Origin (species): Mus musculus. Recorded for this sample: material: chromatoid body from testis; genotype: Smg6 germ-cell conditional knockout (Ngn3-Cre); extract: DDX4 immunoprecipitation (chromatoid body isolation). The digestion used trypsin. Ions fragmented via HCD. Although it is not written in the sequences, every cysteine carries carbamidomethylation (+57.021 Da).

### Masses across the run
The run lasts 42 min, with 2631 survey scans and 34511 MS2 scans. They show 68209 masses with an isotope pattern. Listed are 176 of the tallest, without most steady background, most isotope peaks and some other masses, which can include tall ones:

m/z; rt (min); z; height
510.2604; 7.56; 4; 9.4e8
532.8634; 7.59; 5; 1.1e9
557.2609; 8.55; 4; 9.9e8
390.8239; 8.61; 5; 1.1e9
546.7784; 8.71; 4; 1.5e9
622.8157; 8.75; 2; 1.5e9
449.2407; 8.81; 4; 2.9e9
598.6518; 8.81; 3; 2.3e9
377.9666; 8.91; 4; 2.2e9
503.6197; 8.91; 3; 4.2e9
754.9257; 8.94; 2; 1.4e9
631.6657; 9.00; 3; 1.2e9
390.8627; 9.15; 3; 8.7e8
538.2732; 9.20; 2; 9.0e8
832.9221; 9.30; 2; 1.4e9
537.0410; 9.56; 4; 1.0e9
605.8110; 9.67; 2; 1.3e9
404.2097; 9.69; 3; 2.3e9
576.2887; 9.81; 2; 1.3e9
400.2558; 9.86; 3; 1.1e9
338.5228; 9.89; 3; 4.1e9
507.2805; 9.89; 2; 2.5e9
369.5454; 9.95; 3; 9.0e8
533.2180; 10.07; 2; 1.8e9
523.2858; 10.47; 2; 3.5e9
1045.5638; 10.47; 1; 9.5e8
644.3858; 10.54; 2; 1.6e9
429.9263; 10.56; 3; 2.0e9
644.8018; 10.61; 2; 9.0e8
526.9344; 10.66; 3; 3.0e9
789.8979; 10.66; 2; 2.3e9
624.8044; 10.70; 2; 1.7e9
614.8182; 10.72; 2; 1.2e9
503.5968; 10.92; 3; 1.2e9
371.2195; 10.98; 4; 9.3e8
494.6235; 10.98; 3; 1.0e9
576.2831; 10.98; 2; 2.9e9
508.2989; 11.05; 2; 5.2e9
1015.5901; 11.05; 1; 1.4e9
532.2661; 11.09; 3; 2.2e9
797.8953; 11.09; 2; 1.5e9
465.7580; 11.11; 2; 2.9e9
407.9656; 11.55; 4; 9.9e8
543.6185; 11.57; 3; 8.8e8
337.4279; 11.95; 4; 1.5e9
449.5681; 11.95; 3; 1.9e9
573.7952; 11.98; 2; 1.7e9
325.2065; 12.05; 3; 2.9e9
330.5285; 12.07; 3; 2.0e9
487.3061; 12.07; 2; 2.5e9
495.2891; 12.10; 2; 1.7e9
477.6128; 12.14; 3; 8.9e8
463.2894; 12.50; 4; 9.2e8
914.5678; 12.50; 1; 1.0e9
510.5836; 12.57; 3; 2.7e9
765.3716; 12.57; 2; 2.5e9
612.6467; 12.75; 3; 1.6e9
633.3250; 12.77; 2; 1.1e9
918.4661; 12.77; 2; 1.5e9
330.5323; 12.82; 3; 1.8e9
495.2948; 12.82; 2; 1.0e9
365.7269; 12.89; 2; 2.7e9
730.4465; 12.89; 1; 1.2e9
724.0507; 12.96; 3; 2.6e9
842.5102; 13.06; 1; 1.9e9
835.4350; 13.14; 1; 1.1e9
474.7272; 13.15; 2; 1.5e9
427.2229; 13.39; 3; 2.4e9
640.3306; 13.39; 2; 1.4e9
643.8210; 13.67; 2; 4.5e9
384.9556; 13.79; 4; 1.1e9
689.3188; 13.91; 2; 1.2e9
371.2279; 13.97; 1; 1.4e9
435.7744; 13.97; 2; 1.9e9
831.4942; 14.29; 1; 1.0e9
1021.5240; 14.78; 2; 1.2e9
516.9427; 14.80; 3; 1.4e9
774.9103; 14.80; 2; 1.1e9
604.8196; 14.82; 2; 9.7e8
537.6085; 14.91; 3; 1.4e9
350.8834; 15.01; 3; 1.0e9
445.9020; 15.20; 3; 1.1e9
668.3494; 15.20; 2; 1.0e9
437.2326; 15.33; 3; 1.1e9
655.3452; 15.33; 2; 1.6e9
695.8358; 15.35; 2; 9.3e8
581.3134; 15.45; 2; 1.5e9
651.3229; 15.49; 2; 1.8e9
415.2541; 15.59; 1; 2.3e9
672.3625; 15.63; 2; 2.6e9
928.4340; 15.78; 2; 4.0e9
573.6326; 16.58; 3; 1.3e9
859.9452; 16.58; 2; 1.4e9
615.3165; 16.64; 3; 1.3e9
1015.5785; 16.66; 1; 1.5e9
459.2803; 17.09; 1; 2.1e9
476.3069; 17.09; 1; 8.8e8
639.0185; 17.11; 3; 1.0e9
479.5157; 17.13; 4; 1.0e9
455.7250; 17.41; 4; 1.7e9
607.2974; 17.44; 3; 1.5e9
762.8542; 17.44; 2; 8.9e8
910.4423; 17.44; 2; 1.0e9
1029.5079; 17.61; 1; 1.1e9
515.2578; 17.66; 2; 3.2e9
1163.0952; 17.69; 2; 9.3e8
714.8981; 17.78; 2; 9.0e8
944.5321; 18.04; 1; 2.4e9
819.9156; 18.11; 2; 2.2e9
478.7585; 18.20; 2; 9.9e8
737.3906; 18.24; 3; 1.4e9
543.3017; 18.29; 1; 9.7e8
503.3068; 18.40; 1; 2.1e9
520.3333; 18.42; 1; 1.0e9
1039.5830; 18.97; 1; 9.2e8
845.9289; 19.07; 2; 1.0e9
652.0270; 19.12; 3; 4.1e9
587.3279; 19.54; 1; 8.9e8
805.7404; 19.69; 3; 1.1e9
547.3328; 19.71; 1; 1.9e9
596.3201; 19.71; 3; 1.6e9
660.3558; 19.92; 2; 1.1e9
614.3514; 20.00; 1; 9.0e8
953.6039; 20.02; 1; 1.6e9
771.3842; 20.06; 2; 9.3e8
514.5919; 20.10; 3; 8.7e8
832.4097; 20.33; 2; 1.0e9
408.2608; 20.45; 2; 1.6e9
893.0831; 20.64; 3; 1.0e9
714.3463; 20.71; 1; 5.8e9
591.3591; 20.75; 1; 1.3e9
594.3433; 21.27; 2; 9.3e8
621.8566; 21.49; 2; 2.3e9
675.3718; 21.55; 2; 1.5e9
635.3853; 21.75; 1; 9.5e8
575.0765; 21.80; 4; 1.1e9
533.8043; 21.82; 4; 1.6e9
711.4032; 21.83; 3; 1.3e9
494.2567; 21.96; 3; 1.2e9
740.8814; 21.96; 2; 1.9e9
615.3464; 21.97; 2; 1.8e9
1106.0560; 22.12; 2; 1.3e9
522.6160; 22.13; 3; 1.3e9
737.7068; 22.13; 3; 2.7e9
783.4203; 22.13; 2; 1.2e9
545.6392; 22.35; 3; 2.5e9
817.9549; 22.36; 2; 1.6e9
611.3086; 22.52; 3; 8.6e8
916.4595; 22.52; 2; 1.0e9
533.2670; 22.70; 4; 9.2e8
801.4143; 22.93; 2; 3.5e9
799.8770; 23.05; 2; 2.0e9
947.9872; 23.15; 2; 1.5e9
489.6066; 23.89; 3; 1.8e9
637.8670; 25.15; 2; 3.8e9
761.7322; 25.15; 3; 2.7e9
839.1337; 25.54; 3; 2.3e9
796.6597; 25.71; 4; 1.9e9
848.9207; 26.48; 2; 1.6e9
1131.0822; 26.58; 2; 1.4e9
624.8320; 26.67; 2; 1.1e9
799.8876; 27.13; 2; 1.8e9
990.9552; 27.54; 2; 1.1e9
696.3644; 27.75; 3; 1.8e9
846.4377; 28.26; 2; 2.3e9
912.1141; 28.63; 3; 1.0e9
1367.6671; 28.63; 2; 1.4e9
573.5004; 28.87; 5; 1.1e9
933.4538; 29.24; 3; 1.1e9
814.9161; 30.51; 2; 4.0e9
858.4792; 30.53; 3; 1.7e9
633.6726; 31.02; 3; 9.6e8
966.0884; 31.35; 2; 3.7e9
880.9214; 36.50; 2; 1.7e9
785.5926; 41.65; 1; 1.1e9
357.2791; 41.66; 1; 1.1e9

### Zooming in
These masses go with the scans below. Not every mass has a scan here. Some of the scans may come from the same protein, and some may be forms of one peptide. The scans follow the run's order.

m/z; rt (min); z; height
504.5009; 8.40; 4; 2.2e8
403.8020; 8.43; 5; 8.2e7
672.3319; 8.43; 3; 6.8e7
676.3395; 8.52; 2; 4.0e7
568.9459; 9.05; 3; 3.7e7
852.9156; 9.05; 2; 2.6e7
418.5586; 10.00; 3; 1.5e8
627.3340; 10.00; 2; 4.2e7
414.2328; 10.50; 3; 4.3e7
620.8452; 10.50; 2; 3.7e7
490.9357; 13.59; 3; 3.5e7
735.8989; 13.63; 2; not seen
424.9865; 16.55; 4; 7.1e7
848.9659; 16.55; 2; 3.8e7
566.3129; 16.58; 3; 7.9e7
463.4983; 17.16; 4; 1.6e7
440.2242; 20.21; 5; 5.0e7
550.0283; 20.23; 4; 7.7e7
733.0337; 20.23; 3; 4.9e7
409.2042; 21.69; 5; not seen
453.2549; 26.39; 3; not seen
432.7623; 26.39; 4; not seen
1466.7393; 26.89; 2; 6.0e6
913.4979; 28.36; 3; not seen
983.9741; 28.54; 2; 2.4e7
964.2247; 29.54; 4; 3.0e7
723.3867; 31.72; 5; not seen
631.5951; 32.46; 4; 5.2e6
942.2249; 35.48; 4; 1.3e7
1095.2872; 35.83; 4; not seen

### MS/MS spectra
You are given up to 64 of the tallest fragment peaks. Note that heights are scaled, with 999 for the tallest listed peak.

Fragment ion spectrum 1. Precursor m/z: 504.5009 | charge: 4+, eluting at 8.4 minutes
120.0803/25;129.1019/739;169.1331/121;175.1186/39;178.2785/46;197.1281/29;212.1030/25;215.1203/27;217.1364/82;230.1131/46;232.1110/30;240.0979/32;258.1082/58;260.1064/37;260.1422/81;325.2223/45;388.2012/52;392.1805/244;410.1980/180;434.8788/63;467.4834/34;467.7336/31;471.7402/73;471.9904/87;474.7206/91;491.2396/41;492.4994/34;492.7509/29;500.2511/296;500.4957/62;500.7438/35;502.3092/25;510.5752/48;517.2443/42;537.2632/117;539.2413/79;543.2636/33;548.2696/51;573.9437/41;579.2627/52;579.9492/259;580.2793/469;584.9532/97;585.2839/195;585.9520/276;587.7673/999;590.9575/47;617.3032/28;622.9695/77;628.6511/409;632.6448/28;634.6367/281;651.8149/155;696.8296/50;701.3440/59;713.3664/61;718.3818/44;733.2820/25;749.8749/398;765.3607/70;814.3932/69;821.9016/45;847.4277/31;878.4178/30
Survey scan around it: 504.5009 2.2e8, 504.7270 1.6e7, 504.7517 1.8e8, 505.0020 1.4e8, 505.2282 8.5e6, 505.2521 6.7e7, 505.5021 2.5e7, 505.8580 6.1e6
Labelled peaks: {"175.1186": "y(1)", "491.2396": "y(4)", "410.1980": "y(7)++", "474.7206": "y(8)++", "539.2413": "y(9)++", "587.7673": "y(10)++", "392.1805": "y(10)+++", "651.8149": "y(11)++", "434.8788": "y(11)+++", "701.3440": "y(12)++", "749.8749": "y(13)++", "500.2511": "y(13)+++", "814.3932": "y(14)++", "543.2636": "y(14)+++", "878.4178": "y(15)++", "585.9520": "y(15)+++", "628.6511": "y(16)+++", "471.7402": "y(16)++++", "260.1422": "b(2)", "388.2012": "b(3)", "517.2443": "b(4)", "713.3664": "b(6)", "169.1331": "internal PV-CO", "197.1281": "internal PV", "230.1131": "internal QE-CO", "240.0979": "internal QE-H2O", "258.1082": "internal QE", "325.2223": "internal PVK", "471.9904": "y(16)++++ 13C"}
Proposed sequence: MKQEPVKPEEGRDMANR
Estimated confidence: confident, 99%

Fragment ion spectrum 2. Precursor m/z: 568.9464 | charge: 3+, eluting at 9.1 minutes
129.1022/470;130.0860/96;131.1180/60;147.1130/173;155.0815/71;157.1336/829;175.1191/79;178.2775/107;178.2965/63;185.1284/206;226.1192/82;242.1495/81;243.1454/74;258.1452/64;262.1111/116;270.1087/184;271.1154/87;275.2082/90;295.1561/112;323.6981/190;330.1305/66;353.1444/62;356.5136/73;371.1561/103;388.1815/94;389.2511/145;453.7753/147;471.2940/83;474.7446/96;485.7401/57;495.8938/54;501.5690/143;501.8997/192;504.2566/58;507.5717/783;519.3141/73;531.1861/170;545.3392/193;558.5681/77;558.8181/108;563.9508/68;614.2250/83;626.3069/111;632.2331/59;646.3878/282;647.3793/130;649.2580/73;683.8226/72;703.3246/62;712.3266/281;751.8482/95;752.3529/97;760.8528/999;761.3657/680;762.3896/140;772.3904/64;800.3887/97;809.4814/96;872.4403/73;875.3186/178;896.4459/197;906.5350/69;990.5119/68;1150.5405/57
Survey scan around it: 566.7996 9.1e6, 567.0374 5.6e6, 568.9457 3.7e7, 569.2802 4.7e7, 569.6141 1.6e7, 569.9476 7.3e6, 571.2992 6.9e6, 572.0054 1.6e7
Labelled peaks: {"147.1130": "y(1)", "275.2082": "y(2)", "389.2511": "y(3)", "545.3392": "y(5)", "646.3878": "y(6)", "323.6981": "y(6)++", "990.5119": "y(9)", "1150.5405": "y(10)", "626.3069": "y(11)++", "683.8226": "y(12)++", "712.3266": "y(13)++", "760.8528": "y(14)++", "507.5717": "y(14)+++", "185.1284": "b(2)", "129.1022": "y(1)-H2O", "130.0860": "y(1)-NH3", "471.2940": "y(4)-NH3", "872.4403": "y(8)-NH3", "703.3246": "y(13)-H2O++", "751.8482": "y(14)-H2O++", "157.1336": "a(2)", "155.0815": "internal PG", "243.1454": "internal NK", "258.1452": "internal TGV", "270.1087": "internal PGD", "371.1561": "internal PGDT", "531.1861": "internal PGDTC", "632.2331": "internal PGDTCT", "752.3529": "y(14)-H2O++ 13C"}
Proposed sequence: ALPGDTCTQDTGVNKK
Estimated confidence: confident, 99%

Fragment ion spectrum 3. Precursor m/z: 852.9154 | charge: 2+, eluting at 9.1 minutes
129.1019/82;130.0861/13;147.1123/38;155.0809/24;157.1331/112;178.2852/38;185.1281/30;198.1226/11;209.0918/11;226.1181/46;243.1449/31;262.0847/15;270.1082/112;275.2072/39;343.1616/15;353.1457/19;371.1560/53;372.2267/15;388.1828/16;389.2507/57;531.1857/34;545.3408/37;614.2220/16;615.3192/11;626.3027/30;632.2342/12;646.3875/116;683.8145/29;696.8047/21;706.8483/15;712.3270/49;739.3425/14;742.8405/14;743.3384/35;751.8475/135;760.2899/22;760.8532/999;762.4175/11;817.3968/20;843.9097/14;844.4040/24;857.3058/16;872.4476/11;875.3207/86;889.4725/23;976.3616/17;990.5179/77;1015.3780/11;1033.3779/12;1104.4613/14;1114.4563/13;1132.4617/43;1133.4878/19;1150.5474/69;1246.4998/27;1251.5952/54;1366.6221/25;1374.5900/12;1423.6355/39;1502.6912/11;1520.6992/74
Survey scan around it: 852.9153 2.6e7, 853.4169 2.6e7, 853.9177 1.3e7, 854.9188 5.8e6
Same neutral mass as scan 2, at another charge and at about the same time. The peaks in common include scan 2's y(5), y(6), y(9), y(10), y(11)++, y(12)++, y(13)++ and y(14)++.
Labelled peaks: {"147.1123": "y(1)", "275.2072": "y(2)", "389.2507": "y(3)", "545.3408": "y(5)", "646.3875": "y(6)", "889.4725": "y(8)", "990.5179": "y(9)", "1150.5474": "y(10)", "1251.5952": "y(11)", "626.3027": "y(11)++", "1366.6221": "y(12)", "683.8145": "y(12)++", "1423.6355": "y(13)", "712.3270": "y(13)++", "1520.6992": "y(14)", "760.8532": "y(14)++", "817.3968": "y(15)++", "185.1281": "b(2)", "129.1019": "y(1)-H2O", "130.0861": "y(1)-NH3", "372.2267": "y(3)-NH3", "872.4476": "y(8)-NH3", "1502.6912": "y(14)-H2O", "751.8475": "y(14)-H2O++", "157.1331": "a(2)", "843.9097": "p-H2O++", "844.4040": "p-NH3++", "155.0809": "internal PG", "243.1449": "internal NK", "262.0847": "internal TC", "270.1082": "internal PGD", "371.1560": "internal PGDT", "531.1857": "internal PGDTC", "632.2342": "internal PGDTCT"}
Proposed sequence: ALPGDTCTQDTGVNKK
Estimated confidence: confident, 99%

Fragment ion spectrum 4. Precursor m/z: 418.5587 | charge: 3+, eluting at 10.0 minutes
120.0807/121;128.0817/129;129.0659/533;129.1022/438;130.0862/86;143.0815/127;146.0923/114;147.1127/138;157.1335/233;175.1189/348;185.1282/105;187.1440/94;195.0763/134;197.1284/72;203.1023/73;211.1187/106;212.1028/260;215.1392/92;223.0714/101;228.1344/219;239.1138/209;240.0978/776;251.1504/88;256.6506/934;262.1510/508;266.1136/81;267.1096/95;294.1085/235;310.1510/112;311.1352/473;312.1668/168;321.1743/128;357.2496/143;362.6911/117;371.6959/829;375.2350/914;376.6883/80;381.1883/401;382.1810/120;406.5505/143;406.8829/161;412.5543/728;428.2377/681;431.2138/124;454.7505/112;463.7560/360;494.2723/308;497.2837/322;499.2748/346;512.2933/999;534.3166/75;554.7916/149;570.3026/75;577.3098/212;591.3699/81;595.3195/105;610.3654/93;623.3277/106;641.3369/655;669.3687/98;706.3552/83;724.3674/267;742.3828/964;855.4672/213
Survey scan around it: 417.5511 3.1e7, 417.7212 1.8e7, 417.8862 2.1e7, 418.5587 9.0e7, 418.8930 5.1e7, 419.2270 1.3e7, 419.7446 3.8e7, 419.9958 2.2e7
Labelled peaks: {"175.1189": "y(1)", "262.1510": "y(2)", "375.2350": "y(3)", "512.2933": "y(4)", "256.6506": "y(4)++", "641.3369": "y(5)", "321.1743": "y(5)++", "371.6959": "y(6)++", "855.4672": "y(7)", "428.2377": "y(7)++", "463.7560": "y(8)++", "499.2748": "y(9)++", "623.3277": "y(5)-H2O", "312.1668": "y(5)-H2O++", "362.6911": "y(6)-H2O++", "454.7505": "y(8)-H2O++", "554.7916": "y(10)-NH3++", "239.1138": "b(2)-H2O", "240.0978": "b(2)-NH3", "310.1510": "b(3)-H2O", "311.1352": "b(3)-NH3", "381.1883": "b(4)-H2O", "494.2723": "b(5)-H2O", "595.3195": "b(6)-H2O", "724.3674": "b(7)-H2O", "431.2138": "b(8)-H2O++", "412.5543": "p-H2O+++", "143.0815": "internal AA", "157.1335": "internal AL-CO", "185.1282": "internal AL", "187.1440": "internal LT-CO", "197.1284": "internal LT-H2O", "215.1392": "internal LT", "251.1504": "internal HL", "267.1096": "internal EH"}
Proposed sequence: QQAALTEHLSR
Estimated confidence: confident, 99%

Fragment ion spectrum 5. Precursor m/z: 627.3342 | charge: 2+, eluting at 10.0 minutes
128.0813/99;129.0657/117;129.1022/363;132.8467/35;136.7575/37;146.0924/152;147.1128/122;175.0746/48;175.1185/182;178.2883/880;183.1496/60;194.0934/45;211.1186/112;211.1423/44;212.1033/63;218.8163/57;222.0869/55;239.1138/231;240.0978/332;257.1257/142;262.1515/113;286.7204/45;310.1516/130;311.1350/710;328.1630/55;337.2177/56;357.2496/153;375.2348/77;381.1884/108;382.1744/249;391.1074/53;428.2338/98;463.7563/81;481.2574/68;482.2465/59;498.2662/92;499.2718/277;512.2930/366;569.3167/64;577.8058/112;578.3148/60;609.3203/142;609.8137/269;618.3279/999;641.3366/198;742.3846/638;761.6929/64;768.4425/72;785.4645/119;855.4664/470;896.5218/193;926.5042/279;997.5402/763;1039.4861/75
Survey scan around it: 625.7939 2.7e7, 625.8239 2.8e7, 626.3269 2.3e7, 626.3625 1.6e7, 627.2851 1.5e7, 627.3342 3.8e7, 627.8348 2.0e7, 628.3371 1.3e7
The same neutral mass as scan 4, at another charge and at about the same time. Recurring here: scan 4's y(2), y(3), y(4), y(5), y(7), y(7)++, y(8)++ and y(9)++.
Labelled peaks: {"175.1185": "y(1)", "262.1515": "y(2)", "375.2348": "y(3)", "512.2930": "y(4)", "641.3366": "y(5)", "855.4664": "y(7)", "428.2338": "y(7)++", "926.5042": "y(8)", "463.7563": "y(8)++", "997.5402": "y(9)", "499.2718": "y(9)++", "257.1257": "b(2)", "328.1630": "b(3)", "239.1138": "b(2)-H2O", "240.0978": "b(2)-NH3", "310.1516": "b(3)-H2O", "311.1350": "b(3)-NH3", "381.1884": "b(4)-H2O", "382.1744": "b(4)-NH3", "618.3279": "p-H2O++"}
Proposed sequence: QQAALTEHLSR
Estimated confidence: confident, 99%

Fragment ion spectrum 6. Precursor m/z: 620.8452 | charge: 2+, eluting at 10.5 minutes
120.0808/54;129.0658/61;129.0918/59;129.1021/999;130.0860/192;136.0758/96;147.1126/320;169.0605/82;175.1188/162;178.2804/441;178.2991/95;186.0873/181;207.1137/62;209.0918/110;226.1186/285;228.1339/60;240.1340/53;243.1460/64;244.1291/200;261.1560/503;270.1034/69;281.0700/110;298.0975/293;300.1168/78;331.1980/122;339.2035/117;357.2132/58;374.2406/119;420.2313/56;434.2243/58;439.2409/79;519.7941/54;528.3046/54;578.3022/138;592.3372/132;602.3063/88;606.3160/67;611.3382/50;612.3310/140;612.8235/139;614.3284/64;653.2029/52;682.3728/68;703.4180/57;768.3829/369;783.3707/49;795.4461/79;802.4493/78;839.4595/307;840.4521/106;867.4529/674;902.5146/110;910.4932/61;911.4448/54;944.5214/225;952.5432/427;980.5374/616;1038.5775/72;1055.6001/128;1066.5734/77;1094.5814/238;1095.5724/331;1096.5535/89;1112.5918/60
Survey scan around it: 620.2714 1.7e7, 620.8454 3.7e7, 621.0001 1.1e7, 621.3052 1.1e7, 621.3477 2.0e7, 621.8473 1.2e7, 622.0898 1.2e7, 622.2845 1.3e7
Labelled peaks: {"147.1126": "y(1)", "261.1560": "y(2)", "374.2406": "y(3)", "802.4493": "y(7)", "1055.6001": "y(9)", "528.3046": "y(9)++", "592.3372": "y(10)++", "186.0873": "b(2)", "439.2409": "b(4)", "768.3829": "b(7)", "867.4529": "b(8)", "434.2243": "b(8)++", "980.5374": "b(9)", "1094.5814": "b(10)", "129.1021": "y(1)-H2O", "130.0860": "y(1)-NH3", "243.1460": "y(2)-H2O", "244.1291": "y(2)-NH3", "357.2132": "y(3)-NH3", "1038.5775": "y(9)-NH3", "519.7941": "y(9)-NH3++", "169.0605": "b(2)-NH3", "839.4595": "a(8)", "952.5432": "a(9)", "612.3310": "p-NH3++", "226.1186": "internal QP", "228.1339": "internal LN", "682.3728": "internal PRPTMV"}
Proposed sequence: GQPRPTMVLNK
Estimated confidence: confident, 99%

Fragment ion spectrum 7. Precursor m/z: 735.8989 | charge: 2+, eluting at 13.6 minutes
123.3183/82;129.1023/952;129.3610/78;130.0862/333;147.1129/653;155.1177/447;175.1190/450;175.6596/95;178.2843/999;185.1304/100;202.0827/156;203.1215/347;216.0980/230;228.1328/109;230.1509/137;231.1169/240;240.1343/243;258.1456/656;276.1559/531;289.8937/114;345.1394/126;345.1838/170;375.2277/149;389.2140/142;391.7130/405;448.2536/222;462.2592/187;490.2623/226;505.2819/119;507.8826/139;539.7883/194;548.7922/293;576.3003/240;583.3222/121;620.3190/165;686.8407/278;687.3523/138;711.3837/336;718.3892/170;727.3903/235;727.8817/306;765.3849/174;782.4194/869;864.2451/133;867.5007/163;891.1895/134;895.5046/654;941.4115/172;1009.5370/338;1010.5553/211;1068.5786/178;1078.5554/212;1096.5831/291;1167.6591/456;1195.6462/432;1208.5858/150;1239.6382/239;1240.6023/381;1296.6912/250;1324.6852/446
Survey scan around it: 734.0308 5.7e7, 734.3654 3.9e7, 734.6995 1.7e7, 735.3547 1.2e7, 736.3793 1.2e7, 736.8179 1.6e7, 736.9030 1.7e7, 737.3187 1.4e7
Labelled peaks: {"147.1129": "y(1)", "276.1559": "y(2)", "375.2277": "y(3)", "462.2592": "y(4)", "576.3003": "y(5)", "583.3222": "b(5)", "711.3837": "b(6)", "782.4194": "b(7)", "391.7130": "b(7)++", "895.5046": "b(8)", "448.2536": "b(8)++", "1009.5370": "b(9)", "505.2819": "b(9)++", "1096.5831": "b(10)", "548.7922": "b(10)++", "1195.6462": "b(11)", "1324.6852": "b(12)", "129.1023": "y(1)-H2O", "130.0862": "y(1)-NH3", "258.1456": "y(2)-H2O", "765.3849": "b(7)-NH3", "1078.5554": "b(10)-H2O", "539.7883": "b(10)-H2O++", "345.1838": "a(3)", "1068.5786": "a(10)", "1167.6591": "a(11)", "1296.6912": "a(12)", "727.3903": "p-NH3++", "185.1304": "internal AI", "202.0827": "internal NS", "228.1328": "internal IN"}
Proposed sequence: SREPLQAINSVEK
Estimated confidence: confident, 99%

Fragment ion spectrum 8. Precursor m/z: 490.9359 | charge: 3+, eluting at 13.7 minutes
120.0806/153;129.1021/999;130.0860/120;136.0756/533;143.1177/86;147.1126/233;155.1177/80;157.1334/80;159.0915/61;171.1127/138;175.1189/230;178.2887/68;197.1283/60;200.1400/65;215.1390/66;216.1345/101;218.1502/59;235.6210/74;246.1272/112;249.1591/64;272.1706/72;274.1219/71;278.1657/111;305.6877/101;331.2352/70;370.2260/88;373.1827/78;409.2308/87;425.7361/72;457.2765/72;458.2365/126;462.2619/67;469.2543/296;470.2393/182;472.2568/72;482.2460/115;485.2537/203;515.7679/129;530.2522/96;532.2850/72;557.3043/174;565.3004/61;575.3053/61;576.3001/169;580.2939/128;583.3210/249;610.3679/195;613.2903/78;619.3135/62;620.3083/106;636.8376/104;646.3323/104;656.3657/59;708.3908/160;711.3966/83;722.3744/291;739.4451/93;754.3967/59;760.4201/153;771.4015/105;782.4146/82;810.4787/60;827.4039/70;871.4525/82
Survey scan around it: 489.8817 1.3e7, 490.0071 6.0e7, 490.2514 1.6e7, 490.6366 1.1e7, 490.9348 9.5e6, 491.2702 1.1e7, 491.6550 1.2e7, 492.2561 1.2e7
Same neutral mass as scan 7, at another charge and at about the same time. Recurring here: that scan's b(5), b(7), y(1), y(4) and y(5).
Labelled peaks: {"147.1126": "y(1)", "462.2619": "y(4)", "576.3001": "y(5)", "760.4201": "y(7)", "373.1827": "b(3)", "470.2393": "b(4)", "235.6210": "b(4)++", "583.3210": "b(5)", "782.4146": "b(7)", "129.1021": "y(1)-H2O", "130.0860": "y(1)-NH3", "871.4525": "y(8)-NH3", "485.2537": "p-NH3+++"}
Proposed sequence: SREPLQAINSVEK
Estimated confidence: confident, 99%

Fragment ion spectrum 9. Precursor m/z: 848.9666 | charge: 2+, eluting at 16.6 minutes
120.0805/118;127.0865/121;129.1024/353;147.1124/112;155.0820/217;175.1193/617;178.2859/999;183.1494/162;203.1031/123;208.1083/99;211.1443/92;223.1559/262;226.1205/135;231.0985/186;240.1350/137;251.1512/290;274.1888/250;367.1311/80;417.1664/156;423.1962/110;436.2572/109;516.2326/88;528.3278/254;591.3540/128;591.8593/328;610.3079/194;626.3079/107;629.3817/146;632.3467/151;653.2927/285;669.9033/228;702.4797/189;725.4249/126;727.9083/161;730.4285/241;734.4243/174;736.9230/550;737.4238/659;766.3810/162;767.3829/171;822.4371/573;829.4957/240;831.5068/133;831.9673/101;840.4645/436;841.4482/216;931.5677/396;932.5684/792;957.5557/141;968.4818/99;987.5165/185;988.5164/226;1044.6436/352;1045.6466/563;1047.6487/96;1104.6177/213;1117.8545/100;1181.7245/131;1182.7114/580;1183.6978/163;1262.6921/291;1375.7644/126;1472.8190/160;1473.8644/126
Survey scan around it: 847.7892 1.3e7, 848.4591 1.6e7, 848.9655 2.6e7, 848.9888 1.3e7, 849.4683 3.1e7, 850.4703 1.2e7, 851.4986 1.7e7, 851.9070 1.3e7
Labelled peaks: {"175.1193": "y(1)", "931.5677": "y(8)", "1044.6436": "y(9)", "1181.7245": "y(10)", "591.3540": "y(10)++", "231.0985": "b(2)", "417.1664": "b(4)", "516.2326": "b(5)", "653.2927": "b(6)", "766.3810": "b(7)", "203.1031": "a(2)", "840.4645": "p-NH3++"}
Proposed sequence: TEEGVHITEALITKR
Estimated confidence: fairly confident, 90%
Likely also present: GPAPLGTFQVTTPQRK, 2+, precursor 849.47. Ions: y(1) 147.1124, b(2) 155.0820, b(3) 226.1205, b(5) 436.2572, y(4) 528.3278, y(6) 730.4285, y(7) 829.4957, y(8) 957.5557, y(9) 1104.6177, y(11) 1262.6921

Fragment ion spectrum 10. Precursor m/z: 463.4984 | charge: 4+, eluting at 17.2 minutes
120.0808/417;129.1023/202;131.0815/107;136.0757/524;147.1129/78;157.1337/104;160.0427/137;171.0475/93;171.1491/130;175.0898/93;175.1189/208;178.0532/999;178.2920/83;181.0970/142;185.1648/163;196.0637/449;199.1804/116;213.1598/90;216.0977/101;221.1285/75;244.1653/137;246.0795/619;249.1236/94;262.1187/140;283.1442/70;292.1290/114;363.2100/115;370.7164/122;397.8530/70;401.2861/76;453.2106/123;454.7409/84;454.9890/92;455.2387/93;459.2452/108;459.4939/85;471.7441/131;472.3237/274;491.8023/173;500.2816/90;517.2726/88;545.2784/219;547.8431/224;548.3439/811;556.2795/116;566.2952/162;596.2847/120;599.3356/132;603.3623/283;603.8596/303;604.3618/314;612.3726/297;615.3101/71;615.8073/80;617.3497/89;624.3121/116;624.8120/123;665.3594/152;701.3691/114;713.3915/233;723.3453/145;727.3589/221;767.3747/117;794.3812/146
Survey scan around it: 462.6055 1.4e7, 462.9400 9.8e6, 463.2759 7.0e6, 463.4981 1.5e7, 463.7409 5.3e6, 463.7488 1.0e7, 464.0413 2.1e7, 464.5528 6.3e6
Labelled peaks: {"175.1189": "y(1)", "401.2861": "y(3)", "472.3237": "y(4)", "603.3623": "y(5)", "370.7164": "y(6)++", "471.7441": "y(8)++", "545.2784": "y(9)++", "624.3121": "y(11)++", "604.3618": "b(5)", "221.1285": "b(6)+++", "556.2795": "b(10)++", "624.8120": "b(11)++", "615.3101": "y(11)-H2O++", "615.8073": "b(11)-H2O++", "459.2452": "p-NH3++++", "120.0808": "Imm-F", "459.4939": "p-NH3++++ 13C"}
Proposed sequence: KRFTAGTFSDHMALLR
Estimated confidence: confident, 99%

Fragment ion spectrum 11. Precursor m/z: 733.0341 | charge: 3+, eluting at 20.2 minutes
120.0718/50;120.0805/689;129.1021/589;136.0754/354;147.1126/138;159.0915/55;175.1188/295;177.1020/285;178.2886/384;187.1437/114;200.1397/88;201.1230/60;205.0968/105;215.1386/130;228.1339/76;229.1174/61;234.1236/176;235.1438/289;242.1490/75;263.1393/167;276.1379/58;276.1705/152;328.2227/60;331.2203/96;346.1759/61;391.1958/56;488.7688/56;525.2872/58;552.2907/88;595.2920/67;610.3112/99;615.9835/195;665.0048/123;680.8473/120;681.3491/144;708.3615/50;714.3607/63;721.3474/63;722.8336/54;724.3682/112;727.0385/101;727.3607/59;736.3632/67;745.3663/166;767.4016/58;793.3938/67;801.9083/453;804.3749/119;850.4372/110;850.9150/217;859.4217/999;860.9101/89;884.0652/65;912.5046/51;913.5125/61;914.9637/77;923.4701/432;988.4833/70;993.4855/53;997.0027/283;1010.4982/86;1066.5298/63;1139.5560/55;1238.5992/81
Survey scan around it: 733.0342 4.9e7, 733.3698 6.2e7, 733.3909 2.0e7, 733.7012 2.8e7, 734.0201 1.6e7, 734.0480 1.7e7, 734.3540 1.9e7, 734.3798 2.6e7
Labelled peaks: {"175.1188": "y(1)", "331.2203": "y(2)", "552.2907": "y(8)++", "680.8473": "y(10)++", "745.3663": "y(11)++", "801.9083": "y(12)++", "859.4217": "y(13)++", "923.4701": "y(14)++", "615.9835": "y(14)+++", "997.0027": "y(15)++", "665.0048": "y(15)+++", "205.0968": "b(2)", "595.2920": "b(5)", "736.3632": "y(11)-H2O++", "793.3938": "y(12)-NH3++", "850.9150": "y(13)-NH3++", "914.9637": "y(14)-NH3++", "988.4833": "y(15)-NH3++", "346.1759": "b(6)-NH3++", "860.9101": "b(14)-NH3++", "177.1020": "a(2)", "727.3607": "p-NH3+++", "201.1230": "internal DL-CO", "229.1174": "internal DL", "276.1705": "internal FK", "391.1958": "internal FKD", "120.0805": "Imm-F", "681.3491": "y(10)++ 13C"}
Proposed sequence: GFFKDLEQELHQHQERR
Estimated confidence: confident, 99%

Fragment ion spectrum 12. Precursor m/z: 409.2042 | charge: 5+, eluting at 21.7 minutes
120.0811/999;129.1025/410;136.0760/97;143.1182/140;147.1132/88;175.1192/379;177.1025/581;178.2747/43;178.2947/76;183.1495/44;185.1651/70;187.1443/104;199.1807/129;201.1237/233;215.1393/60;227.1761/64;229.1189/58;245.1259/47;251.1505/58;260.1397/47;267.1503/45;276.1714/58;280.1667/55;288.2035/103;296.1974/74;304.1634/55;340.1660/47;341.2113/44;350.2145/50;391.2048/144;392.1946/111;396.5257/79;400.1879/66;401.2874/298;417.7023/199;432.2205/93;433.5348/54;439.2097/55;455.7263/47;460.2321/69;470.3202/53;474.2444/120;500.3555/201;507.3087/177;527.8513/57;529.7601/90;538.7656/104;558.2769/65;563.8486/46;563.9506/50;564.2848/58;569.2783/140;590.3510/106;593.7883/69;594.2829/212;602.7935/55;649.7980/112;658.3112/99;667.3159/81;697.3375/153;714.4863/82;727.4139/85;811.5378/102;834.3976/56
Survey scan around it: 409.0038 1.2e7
Labelled peaks: {"175.1192": "y(1)", "304.1634": "y(2)", "432.2205": "y(3)", "569.2783": "y(4)", "697.3375": "y(5)", "834.3976": "y(6)", "417.7023": "y(6)++", "474.2444": "y(7)++", "538.7656": "y(8)++", "602.7935": "y(9)++", "667.3159": "y(10)++", "563.9506": "y(13)+++", "340.1660": "y(5)-H2O++", "529.7601": "y(8)-H2O++", "593.7883": "y(9)-H2O++", "594.2829": "y(9)-NH3++", "658.3112": "y(10)-H2O++", "177.1025": "a(2)", "201.1237": "internal DL-CO", "229.1189": "internal DL", "251.1505": "internal LH", "276.1714": "internal FK", "120.0811": "Imm-F", "564.2848": "y(13)+++ 13C"}
Proposed sequence: GFFKDLEQELHQHQER selected as M+1
Estimated confidence: confident, 99%

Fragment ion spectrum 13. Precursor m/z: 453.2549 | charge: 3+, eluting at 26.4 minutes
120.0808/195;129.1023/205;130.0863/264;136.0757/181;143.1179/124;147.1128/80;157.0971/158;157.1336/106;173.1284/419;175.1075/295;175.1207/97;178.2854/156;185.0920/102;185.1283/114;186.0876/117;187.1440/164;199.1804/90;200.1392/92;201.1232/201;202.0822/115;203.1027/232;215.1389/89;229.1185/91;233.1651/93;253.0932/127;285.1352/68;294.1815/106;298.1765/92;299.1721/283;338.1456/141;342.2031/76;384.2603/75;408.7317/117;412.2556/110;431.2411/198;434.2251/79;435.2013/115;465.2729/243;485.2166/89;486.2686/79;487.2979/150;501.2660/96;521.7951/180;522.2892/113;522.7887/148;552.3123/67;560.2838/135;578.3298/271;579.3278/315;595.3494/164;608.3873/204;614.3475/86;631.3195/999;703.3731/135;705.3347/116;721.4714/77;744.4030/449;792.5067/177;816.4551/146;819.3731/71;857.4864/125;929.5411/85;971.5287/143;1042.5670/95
Labelled peaks: {"147.1128": "y(1)", "294.1815": "y(2)", "431.2411": "y(3)", "560.2838": "y(4)", "631.3195": "y(5)", "744.4030": "y(6)", "857.4864": "y(7)", "971.5287": "y(8)", "486.2686": "y(8)++", "1042.5670": "y(9)", "578.3298": "y(10)++", "203.1027": "b(2)", "501.2660": "b(5)", "614.3475": "b(6)", "129.1023": "y(1)-H2O", "130.0863": "y(1)-NH3", "185.0920": "b(2)-H2O", "298.1765": "b(3)-H2O", "175.1075": "a(2)", "157.1336": "internal LA-CO", "185.1283": "internal LA", "186.0876": "internal AN", "187.1440": "internal TL-CO", "215.1389": "internal TL", "285.1352": "internal HF", "299.1721": "internal LAN", "338.1456": "internal AEH", "412.2556": "internal LANL", "485.2166": "internal AEHF", "120.0808": "Imm-F"}
Proposed sequence: TTLANLIAEHFK
Estimated confidence: confident, 99%

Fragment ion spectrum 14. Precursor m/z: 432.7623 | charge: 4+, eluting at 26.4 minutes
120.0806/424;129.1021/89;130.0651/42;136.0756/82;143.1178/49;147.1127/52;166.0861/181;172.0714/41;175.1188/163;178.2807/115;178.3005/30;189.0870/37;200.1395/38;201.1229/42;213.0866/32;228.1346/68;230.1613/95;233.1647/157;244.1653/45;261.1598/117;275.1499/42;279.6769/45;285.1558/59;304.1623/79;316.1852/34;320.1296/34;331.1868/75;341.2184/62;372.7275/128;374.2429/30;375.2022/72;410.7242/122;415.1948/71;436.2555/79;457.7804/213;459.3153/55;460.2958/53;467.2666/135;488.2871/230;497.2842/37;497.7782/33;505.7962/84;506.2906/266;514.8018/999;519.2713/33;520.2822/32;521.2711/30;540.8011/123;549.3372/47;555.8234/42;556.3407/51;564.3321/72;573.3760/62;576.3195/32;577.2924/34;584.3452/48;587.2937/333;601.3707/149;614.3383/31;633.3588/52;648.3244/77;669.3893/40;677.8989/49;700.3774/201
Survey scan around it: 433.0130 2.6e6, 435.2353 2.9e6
Labelled peaks: {"175.1188": "y(1)", "459.3153": "y(3)", "230.1613": "y(3)++", "316.1852": "y(5)++", "372.7275": "y(6)++", "457.7804": "y(8)++", "514.8018": "y(9)++", "564.3321": "y(10)++", "677.8989": "y(12)++", "261.1598": "b(2)", "374.2429": "b(3)", "488.2871": "b(4)", "601.3707": "b(5)", "614.3383": "y(5)-NH3", "505.7962": "y(9)-H2O++", "506.2906": "y(9)-NH3++", "555.8234": "y(10)-NH3++", "669.3893": "y(12)-NH3++", "584.3452": "b(5)-NH3", "233.1647": "a(2)", "573.3760": "a(5)", "172.0714": "internal NG", "200.1395": "internal LN-CO", "228.1346": "internal LN", "285.1558": "internal NGI", "341.2184": "internal LNL", "375.2022": "internal FLN", "120.0806": "Imm-F"}
Proposed sequence: IFLNLVNGILGDKRR
Estimated confidence: confident, 99%

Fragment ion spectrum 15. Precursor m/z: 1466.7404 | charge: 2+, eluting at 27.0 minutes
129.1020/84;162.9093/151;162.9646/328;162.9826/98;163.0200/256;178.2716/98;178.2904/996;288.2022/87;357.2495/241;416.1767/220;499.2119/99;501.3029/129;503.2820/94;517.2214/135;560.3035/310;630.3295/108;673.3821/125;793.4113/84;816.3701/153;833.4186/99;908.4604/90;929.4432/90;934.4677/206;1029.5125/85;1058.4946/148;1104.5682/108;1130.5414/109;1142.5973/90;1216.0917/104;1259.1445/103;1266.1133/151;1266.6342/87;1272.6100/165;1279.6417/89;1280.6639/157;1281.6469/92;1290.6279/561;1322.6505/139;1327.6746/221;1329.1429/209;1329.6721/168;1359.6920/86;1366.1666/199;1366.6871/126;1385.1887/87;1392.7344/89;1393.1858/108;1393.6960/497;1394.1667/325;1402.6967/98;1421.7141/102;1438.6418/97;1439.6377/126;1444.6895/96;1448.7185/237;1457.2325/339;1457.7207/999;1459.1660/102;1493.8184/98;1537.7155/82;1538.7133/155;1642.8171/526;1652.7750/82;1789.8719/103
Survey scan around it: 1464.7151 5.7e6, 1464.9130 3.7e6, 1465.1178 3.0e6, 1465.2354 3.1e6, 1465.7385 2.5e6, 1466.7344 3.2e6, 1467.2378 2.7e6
Labelled peaks: {"503.2820": "y(4)", "560.3035": "y(5)", "673.3821": "y(6)", "833.4186": "y(7)", "934.4677": "y(8)", "1104.5682": "y(10)", "1290.6279": "y(12)", "1259.1445": "y(23)++", "1327.6746": "y(24)++", "416.1767": "b(3)", "517.2214": "b(4)", "816.3701": "b(7)", "929.4432": "b(8)", "1058.4946": "b(9)", "1642.8171": "b(14)", "1130.5414": "b(20)++", "1272.6100": "b(23)++", "1329.1429": "b(24)++", "129.1020": "y(1)-H2O", "499.2119": "b(4)-H2O", "1457.7207": "p-H2O++"}
Proposed sequence: MFHTLGELETVRLDGEGITCIGNLEK
Estimated confidence: fairly confident, 90%

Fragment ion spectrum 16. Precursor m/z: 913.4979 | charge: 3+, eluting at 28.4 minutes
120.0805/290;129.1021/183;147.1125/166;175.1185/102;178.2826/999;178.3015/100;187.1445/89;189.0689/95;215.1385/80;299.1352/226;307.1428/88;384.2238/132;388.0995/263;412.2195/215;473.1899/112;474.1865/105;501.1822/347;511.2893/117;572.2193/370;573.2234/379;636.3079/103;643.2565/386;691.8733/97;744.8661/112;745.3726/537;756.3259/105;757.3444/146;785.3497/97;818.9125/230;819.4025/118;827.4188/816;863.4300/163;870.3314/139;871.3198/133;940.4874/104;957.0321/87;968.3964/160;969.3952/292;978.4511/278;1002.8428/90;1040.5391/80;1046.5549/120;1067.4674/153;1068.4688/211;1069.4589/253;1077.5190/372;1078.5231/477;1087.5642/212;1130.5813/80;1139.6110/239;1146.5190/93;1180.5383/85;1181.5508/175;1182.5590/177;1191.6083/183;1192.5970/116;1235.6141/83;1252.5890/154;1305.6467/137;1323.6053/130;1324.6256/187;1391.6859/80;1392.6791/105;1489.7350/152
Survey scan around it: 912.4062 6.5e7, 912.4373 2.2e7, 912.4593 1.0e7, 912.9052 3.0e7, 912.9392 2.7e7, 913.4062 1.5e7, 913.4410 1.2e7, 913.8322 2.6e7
Labelled peaks: {"175.1185": "y(1)", "827.4188": "y(8)", "940.4874": "y(9)", "1087.5642": "y(10)", "215.1385": "b(2)", "1040.5391": "b(9)", "1139.6110": "b(10)", "691.8733": "b(12)++", "187.1445": "a(2)", "120.0805": "Imm-F"}
Proposed sequence: TINQIRQDAVKDLGVFIPAPMAQGR
Estimated confidence: fairly confident, 90%

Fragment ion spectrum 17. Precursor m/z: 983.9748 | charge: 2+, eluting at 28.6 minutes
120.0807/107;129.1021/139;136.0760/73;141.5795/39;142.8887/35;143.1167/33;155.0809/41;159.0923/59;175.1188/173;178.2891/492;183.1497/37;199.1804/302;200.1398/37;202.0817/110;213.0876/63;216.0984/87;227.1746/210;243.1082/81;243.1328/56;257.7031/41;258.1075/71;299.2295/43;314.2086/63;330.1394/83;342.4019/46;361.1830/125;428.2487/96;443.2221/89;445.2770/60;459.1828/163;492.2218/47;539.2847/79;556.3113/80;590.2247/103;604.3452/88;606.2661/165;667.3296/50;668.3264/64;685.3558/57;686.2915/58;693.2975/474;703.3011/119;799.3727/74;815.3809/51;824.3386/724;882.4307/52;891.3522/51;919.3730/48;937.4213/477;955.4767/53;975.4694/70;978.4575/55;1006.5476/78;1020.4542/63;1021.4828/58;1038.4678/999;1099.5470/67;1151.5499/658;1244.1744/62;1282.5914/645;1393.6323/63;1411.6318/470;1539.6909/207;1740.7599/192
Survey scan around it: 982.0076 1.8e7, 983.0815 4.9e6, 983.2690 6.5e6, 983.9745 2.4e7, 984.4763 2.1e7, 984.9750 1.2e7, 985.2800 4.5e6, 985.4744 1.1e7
Labelled peaks: {"175.1188": "y(1)", "361.1830": "y(3)", "492.2218": "y(4)", "606.2661": "y(5)", "693.2975": "y(6)", "824.3386": "y(7)", "937.4213": "y(8)", "1038.4678": "y(9)", "1151.5499": "y(10)", "1282.5914": "y(11)", "1411.6318": "y(12)", "1539.6909": "y(13)", "1740.7599": "y(15)", "227.1746": "b(2)", "314.2086": "b(3)", "428.2487": "b(4)", "556.3113": "b(5)", "685.3558": "b(6)", "1020.4542": "y(9)-H2O", "1393.6323": "y(12)-H2O", "539.2847": "b(5)-NH3", "668.3264": "b(6)-NH3", "799.3727": "b(7)-NH3", "199.1804": "a(2)", "975.4694": "p-NH3++", "202.0817": "internal SN", "243.1082": "internal NQ", "258.1075": "internal QE", "330.1394": "internal SNQ", "443.2221": "internal LSNQ", "459.1828": "internal SNQE"}
Proposed sequence: ILSNQEMLTLMSNMGER
Estimated confidence: confident, 99%

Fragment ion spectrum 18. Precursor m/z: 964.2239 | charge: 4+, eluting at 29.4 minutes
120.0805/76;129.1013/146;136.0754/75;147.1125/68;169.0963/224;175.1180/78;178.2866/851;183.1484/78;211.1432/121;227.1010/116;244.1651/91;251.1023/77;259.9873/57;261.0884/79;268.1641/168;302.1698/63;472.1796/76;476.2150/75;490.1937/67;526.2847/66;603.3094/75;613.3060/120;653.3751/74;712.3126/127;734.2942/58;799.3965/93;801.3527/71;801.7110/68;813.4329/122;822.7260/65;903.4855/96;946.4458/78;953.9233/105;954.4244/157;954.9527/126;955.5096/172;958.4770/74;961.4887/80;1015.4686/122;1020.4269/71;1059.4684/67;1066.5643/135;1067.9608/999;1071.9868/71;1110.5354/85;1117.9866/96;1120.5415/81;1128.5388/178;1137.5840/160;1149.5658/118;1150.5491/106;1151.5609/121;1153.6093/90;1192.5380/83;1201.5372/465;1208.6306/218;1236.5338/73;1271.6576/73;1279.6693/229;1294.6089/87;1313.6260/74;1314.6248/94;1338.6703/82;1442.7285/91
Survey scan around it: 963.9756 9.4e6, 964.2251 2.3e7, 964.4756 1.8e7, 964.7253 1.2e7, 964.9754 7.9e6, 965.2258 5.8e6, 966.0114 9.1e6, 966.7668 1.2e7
Labelled peaks: {"147.1125": "y(1)", "244.1651": "y(2)", "813.4329": "y(8)", "953.9233": "y(19)++", "1067.9608": "y(21)++", "712.3126": "y(21)+++", "1201.5372": "y(24)++", "801.3527": "y(24)+++", "1314.6248": "y(26)++", "261.0884": "b(2)", "490.1937": "b(4)", "799.3965": "b(7)", "1015.4686": "b(9)", "1128.5388": "b(10)", "1338.6703": "b(12)", "129.1013": "y(1)-H2O", "1059.4684": "y(21)-NH3++", "1192.5380": "y(24)-H2O++", "472.1796": "b(4)-H2O", "1110.5354": "b(10)-H2O", "268.1641": "internal PAV", "526.2847": "internal PVLTD", "954.4244": "y(19)++ 13C"}
Proposed sequence: METQPVLTDLPLLPAVPMAGDCSSTATDQPGKESAPK selected as M+1
Estimated confidence: fairly confident, 90%

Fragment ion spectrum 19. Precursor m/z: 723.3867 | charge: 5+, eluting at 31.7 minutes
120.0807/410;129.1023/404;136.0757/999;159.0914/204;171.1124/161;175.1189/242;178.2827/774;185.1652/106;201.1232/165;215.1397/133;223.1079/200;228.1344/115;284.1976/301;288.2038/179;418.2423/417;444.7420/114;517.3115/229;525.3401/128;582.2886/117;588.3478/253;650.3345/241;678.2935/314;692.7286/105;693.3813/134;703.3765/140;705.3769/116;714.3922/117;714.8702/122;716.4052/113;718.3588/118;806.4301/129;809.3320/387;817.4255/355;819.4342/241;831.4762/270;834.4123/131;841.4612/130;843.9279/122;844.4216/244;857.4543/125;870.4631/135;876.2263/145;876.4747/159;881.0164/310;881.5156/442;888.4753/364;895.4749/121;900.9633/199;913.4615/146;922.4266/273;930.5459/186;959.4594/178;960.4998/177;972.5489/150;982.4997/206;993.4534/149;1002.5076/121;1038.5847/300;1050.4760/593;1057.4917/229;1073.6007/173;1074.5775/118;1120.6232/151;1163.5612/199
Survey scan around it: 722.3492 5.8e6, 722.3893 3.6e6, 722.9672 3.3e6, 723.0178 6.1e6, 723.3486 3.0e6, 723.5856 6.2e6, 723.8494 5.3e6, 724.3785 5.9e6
Labelled peaks: {"175.1189": "y(1)", "418.2423": "y(4)", "517.3115": "y(5)", "588.3478": "y(6)", "703.3765": "y(7)", "817.4255": "y(8)", "1002.5076": "y(10)", "831.4762": "b(15)++", "881.0164": "b(16)++", "930.5459": "b(17)++", "1038.5847": "b(19)++", "692.7286": "b(19)+++", "972.5489": "b(18)-NH3++", "136.0757": "Imm-Y", "881.5156": "b(16)++ 13C"}
Proposed sequence: KPPPSKEELLKLTEAVVTDYLNSGNANDAVSGVR selected as M+1
Estimated confidence: fairly confident, 90%

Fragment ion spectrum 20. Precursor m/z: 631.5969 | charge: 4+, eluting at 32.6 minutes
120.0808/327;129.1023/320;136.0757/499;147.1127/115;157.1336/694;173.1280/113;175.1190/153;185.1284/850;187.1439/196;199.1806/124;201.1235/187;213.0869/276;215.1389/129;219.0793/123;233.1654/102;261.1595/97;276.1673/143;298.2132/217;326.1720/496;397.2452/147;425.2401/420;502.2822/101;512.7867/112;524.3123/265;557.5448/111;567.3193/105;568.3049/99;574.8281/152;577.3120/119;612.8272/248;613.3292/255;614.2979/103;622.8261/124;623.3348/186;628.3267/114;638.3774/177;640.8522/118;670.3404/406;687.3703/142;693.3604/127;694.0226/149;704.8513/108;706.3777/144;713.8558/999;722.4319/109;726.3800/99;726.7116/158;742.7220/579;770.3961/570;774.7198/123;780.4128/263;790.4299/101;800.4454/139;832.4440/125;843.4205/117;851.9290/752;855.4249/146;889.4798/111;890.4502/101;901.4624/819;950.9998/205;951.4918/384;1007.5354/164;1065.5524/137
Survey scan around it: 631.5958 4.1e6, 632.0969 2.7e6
Labelled peaks: {"175.1190": "y(1)", "638.3774": "y(5)", "512.7867": "y(9)++", "577.3120": "y(10)++", "612.8272": "y(11)++", "670.3404": "y(12)++", "713.8558": "y(13)++", "770.3961": "y(14)++", "851.9290": "y(15)++", "901.4624": "y(16)++", "950.9998": "y(17)++", "1007.5354": "y(18)++", "742.7220": "y(20)+++", "780.4128": "y(21)+++", "185.1284": "b(2)", "298.2132": "b(3)", "568.3049": "y(10)-H2O++", "704.8513": "y(13)-H2O++", "843.4205": "y(15)-NH3++", "157.1336": "a(2)", "173.1280": "internal LS-CO", "201.1235": "internal LS", "213.0869": "internal PD", "326.1720": "internal LPD", "425.2401": "internal PDLV", "687.3703": "internal PDLVVY", "136.0757": "Imm-Y", "613.3292": "y(11)++ 13C"}
Proposed sequence: ALLPDLVVYLSDAESNGKHVLNR
Estimated confidence: confident, 99%

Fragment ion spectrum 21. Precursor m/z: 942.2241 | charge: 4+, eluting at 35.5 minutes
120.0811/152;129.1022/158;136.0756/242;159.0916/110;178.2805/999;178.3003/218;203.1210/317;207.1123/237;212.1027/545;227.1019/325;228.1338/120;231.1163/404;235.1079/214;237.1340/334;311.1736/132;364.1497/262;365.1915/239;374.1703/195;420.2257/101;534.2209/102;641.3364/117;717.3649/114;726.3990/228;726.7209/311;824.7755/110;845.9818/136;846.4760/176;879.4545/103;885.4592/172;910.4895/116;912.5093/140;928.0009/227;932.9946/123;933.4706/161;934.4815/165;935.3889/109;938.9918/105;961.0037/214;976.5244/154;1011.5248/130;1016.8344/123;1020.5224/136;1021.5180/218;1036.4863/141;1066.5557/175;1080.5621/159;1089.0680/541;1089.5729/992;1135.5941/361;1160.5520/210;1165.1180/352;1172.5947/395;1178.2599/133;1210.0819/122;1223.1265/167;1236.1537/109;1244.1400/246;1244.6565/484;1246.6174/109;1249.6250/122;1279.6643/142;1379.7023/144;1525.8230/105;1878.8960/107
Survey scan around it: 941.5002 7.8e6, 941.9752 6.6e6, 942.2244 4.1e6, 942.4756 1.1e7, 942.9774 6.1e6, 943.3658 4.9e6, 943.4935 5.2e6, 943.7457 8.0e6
Labelled peaks: {"420.2257": "y(3)", "1011.5248": "y(8)", "845.9818": "y(14)++", "910.4895": "y(15)++", "1089.0680": "y(18)++", "726.3990": "y(18)+++", "1244.1400": "y(21)++", "1016.8344": "y(26)+++", "231.1163": "b(2)", "717.3649": "b(6)", "129.1022": "y(1)-H2O", "1080.5621": "y(18)-NH3++", "203.1210": "a(2)", "365.1915": "internal NHI", "374.1703": "internal PEF", "120.0811": "Imm-F", "136.0756": "Imm-Y", "159.0916": "Imm-W", "846.4760": "y(14)++ 13C", "1089.5729": "y(18)++ 13C"}
Proposed sequence: VMLPEFPEDGYPNVPEMEPLKEVLNNHILSWK selected as M+1
Estimated confidence: fairly confident, 85%
Alternatives: something unlisted (doubtful, 15%)

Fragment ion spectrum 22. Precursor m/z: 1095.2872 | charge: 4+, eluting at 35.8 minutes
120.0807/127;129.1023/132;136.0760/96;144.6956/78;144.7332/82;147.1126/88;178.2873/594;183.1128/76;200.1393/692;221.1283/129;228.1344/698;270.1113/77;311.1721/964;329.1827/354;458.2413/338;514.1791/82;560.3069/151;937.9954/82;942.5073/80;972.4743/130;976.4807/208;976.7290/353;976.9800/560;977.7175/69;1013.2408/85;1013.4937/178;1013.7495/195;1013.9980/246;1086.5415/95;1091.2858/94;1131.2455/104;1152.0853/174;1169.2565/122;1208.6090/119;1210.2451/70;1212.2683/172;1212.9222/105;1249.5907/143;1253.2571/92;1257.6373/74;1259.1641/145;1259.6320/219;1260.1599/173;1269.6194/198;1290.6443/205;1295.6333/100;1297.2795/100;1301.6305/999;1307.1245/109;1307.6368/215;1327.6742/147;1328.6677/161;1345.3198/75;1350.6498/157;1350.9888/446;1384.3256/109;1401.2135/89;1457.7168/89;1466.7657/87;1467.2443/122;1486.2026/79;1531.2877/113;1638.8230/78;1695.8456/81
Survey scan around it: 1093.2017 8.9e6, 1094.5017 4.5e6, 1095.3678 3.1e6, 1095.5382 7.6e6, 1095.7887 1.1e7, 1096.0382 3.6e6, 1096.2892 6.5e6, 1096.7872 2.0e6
Compared with scan 15, the neutral mass is about 1445.65 Da heavier. Shared peaks include scan 15's y(5), y(12), y(23)++ and y(24)++.
Labelled peaks: {"147.1126": "y(1)", "560.3069": "y(5)", "1290.6443": "y(12)", "937.9954": "y(17)++", "1152.0853": "y(21)++", "1208.6090": "y(22)++", "1259.1641": "y(23)++", "1327.6742": "y(24)++", "1401.2135": "y(25)++", "1638.8230": "y(29)++", "1301.6305": "y(35)+++", "1350.6498": "y(36)+++", "1013.2408": "y(36)++++", "1384.3256": "y(37)+++", "228.1344": "b(2)", "329.1827": "b(3)", "129.1023": "y(1)-H2O", "1086.5415": "y(10)-H2O", "1457.7168": "y(26)-H2O++", "311.1721": "b(3)-H2O", "458.2413": "b(4)-H2O", "200.1393": "a(2)", "270.1113": "internal PGD", "514.1791": "internal PGDED", "120.0807": "Imm-F", "1013.4937": "y(36)++++ 13C", "1013.7495": "y(36)++++ 13C2", "1013.9980": "y(36)++++ 13C3", "1350.9888": "y(36)+++ 13C"}
Proposed sequence: NLTFPGDEDLSEKMFHTLGELETVRLDGEGITCIGNLEK
Estimated confidence: fairly confident, 90%

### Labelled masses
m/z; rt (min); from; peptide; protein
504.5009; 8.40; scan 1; MKQEPVKPEEGRDMANR; Rhoa
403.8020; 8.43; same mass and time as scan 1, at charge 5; MKQEPVKPEEGRDMANR; Rhoa
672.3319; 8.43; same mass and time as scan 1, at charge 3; MKQEPVKPEEGRDMANR; Rhoa
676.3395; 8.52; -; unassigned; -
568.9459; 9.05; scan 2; ALPGDTCTQDTGVNKK; Sycp2
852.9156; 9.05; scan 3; ALPGDTCTQDTGVNKK; Sycp2
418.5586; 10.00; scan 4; QQAALTEHLSR; Lrrc46
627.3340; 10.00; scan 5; QQAALTEHLSR; Lrrc46
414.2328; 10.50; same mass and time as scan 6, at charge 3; GQPRPTMVLNK; Sycp2
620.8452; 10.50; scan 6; GQPRPTMVLNK; Sycp2
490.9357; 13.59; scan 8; SREPLQAINSVEK; Sycp2
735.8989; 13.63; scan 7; SREPLQAINSVEK; Sycp2
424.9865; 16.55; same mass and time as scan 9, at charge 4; TEEGVHITEALITKR; Lrrc46
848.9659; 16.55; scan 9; TEEGVHITEALITKR; Lrrc46
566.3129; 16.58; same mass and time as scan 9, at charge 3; TEEGVHITEALITKR; Lrrc46
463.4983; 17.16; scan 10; KRFTAGTFSDHMALLR; Ythdc2
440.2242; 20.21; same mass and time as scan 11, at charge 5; GFFKDLEQELHQHQERR; Lrrc46
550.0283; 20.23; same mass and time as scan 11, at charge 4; GFFKDLEQELHQHQERR; Lrrc46
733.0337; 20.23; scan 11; GFFKDLEQELHQHQERR; Lrrc46
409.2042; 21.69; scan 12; GFFKDLEQELHQHQER selected as M+1; Lrrc46
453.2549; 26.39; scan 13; TTLANLIAEHFK; Ak9
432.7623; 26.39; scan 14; IFLNLVNGILGDKRR; Sycp2
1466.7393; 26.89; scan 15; MFHTLGELETVRLDGEGITCIGNLEK; Lrrc46
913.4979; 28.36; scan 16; TINQIRQDAVKDLGVFIPAPMAQGR; Eif4g2
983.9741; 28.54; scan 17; ILSNQEMLTLMSNMGER; Sycp2
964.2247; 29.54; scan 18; METQPVLTDLPLLPAVPMAGDCSSTATDQPGKESAPK selected as M+1; Lrrc46
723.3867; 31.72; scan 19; KPPPSKEELLKLTEAVVTDYLNSGNANDAVSGVR selected as M+1; Eif4g2
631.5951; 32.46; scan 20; ALLPDLVVYLSDAESNGKHVLNR; Ak9
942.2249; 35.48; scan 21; VMLPEFPEDGYPNVPEMEPLKEVLNNHILSWK selected as M+1; Ak9
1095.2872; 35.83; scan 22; NLTFPGDEDLSEKMFHTLGELETVRLDGEGITCIGNLEK; Lrrc46

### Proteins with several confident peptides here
- Scans 2, 3, 6, 7, 8, 14 and 17: 5 peptides of Synaptonemal complex protein 2 (Sycp2, Q9CUU3). These scans cover residues 190-206, 263-277, 500-512, 623-638 and 964-974 of its 1500 residues.
- Scans 4, 5, 9, 11, 12, 15, 18 and 22: 7 peptides of Leucine-rich repeat-containing protein 46 (Lrrc46, Q9DAP0). These scans cover residues 15-68 and 204-268 of its 323 residues.
- Scans 13, 20 and 21: 3 peptides of Adenylate kinase 9 (Ak9, G3UYQ4). These scans cover residues 406-417, 615-637 and 794-825 of its 1894 residues.
- Scans 16 and 19: 2 peptides of Eukaryotic translation initiation factor 4 gamma 2 (Eif4g2, Q62448). These scans cover residues 322-346 and 535-568 of its 906 residues.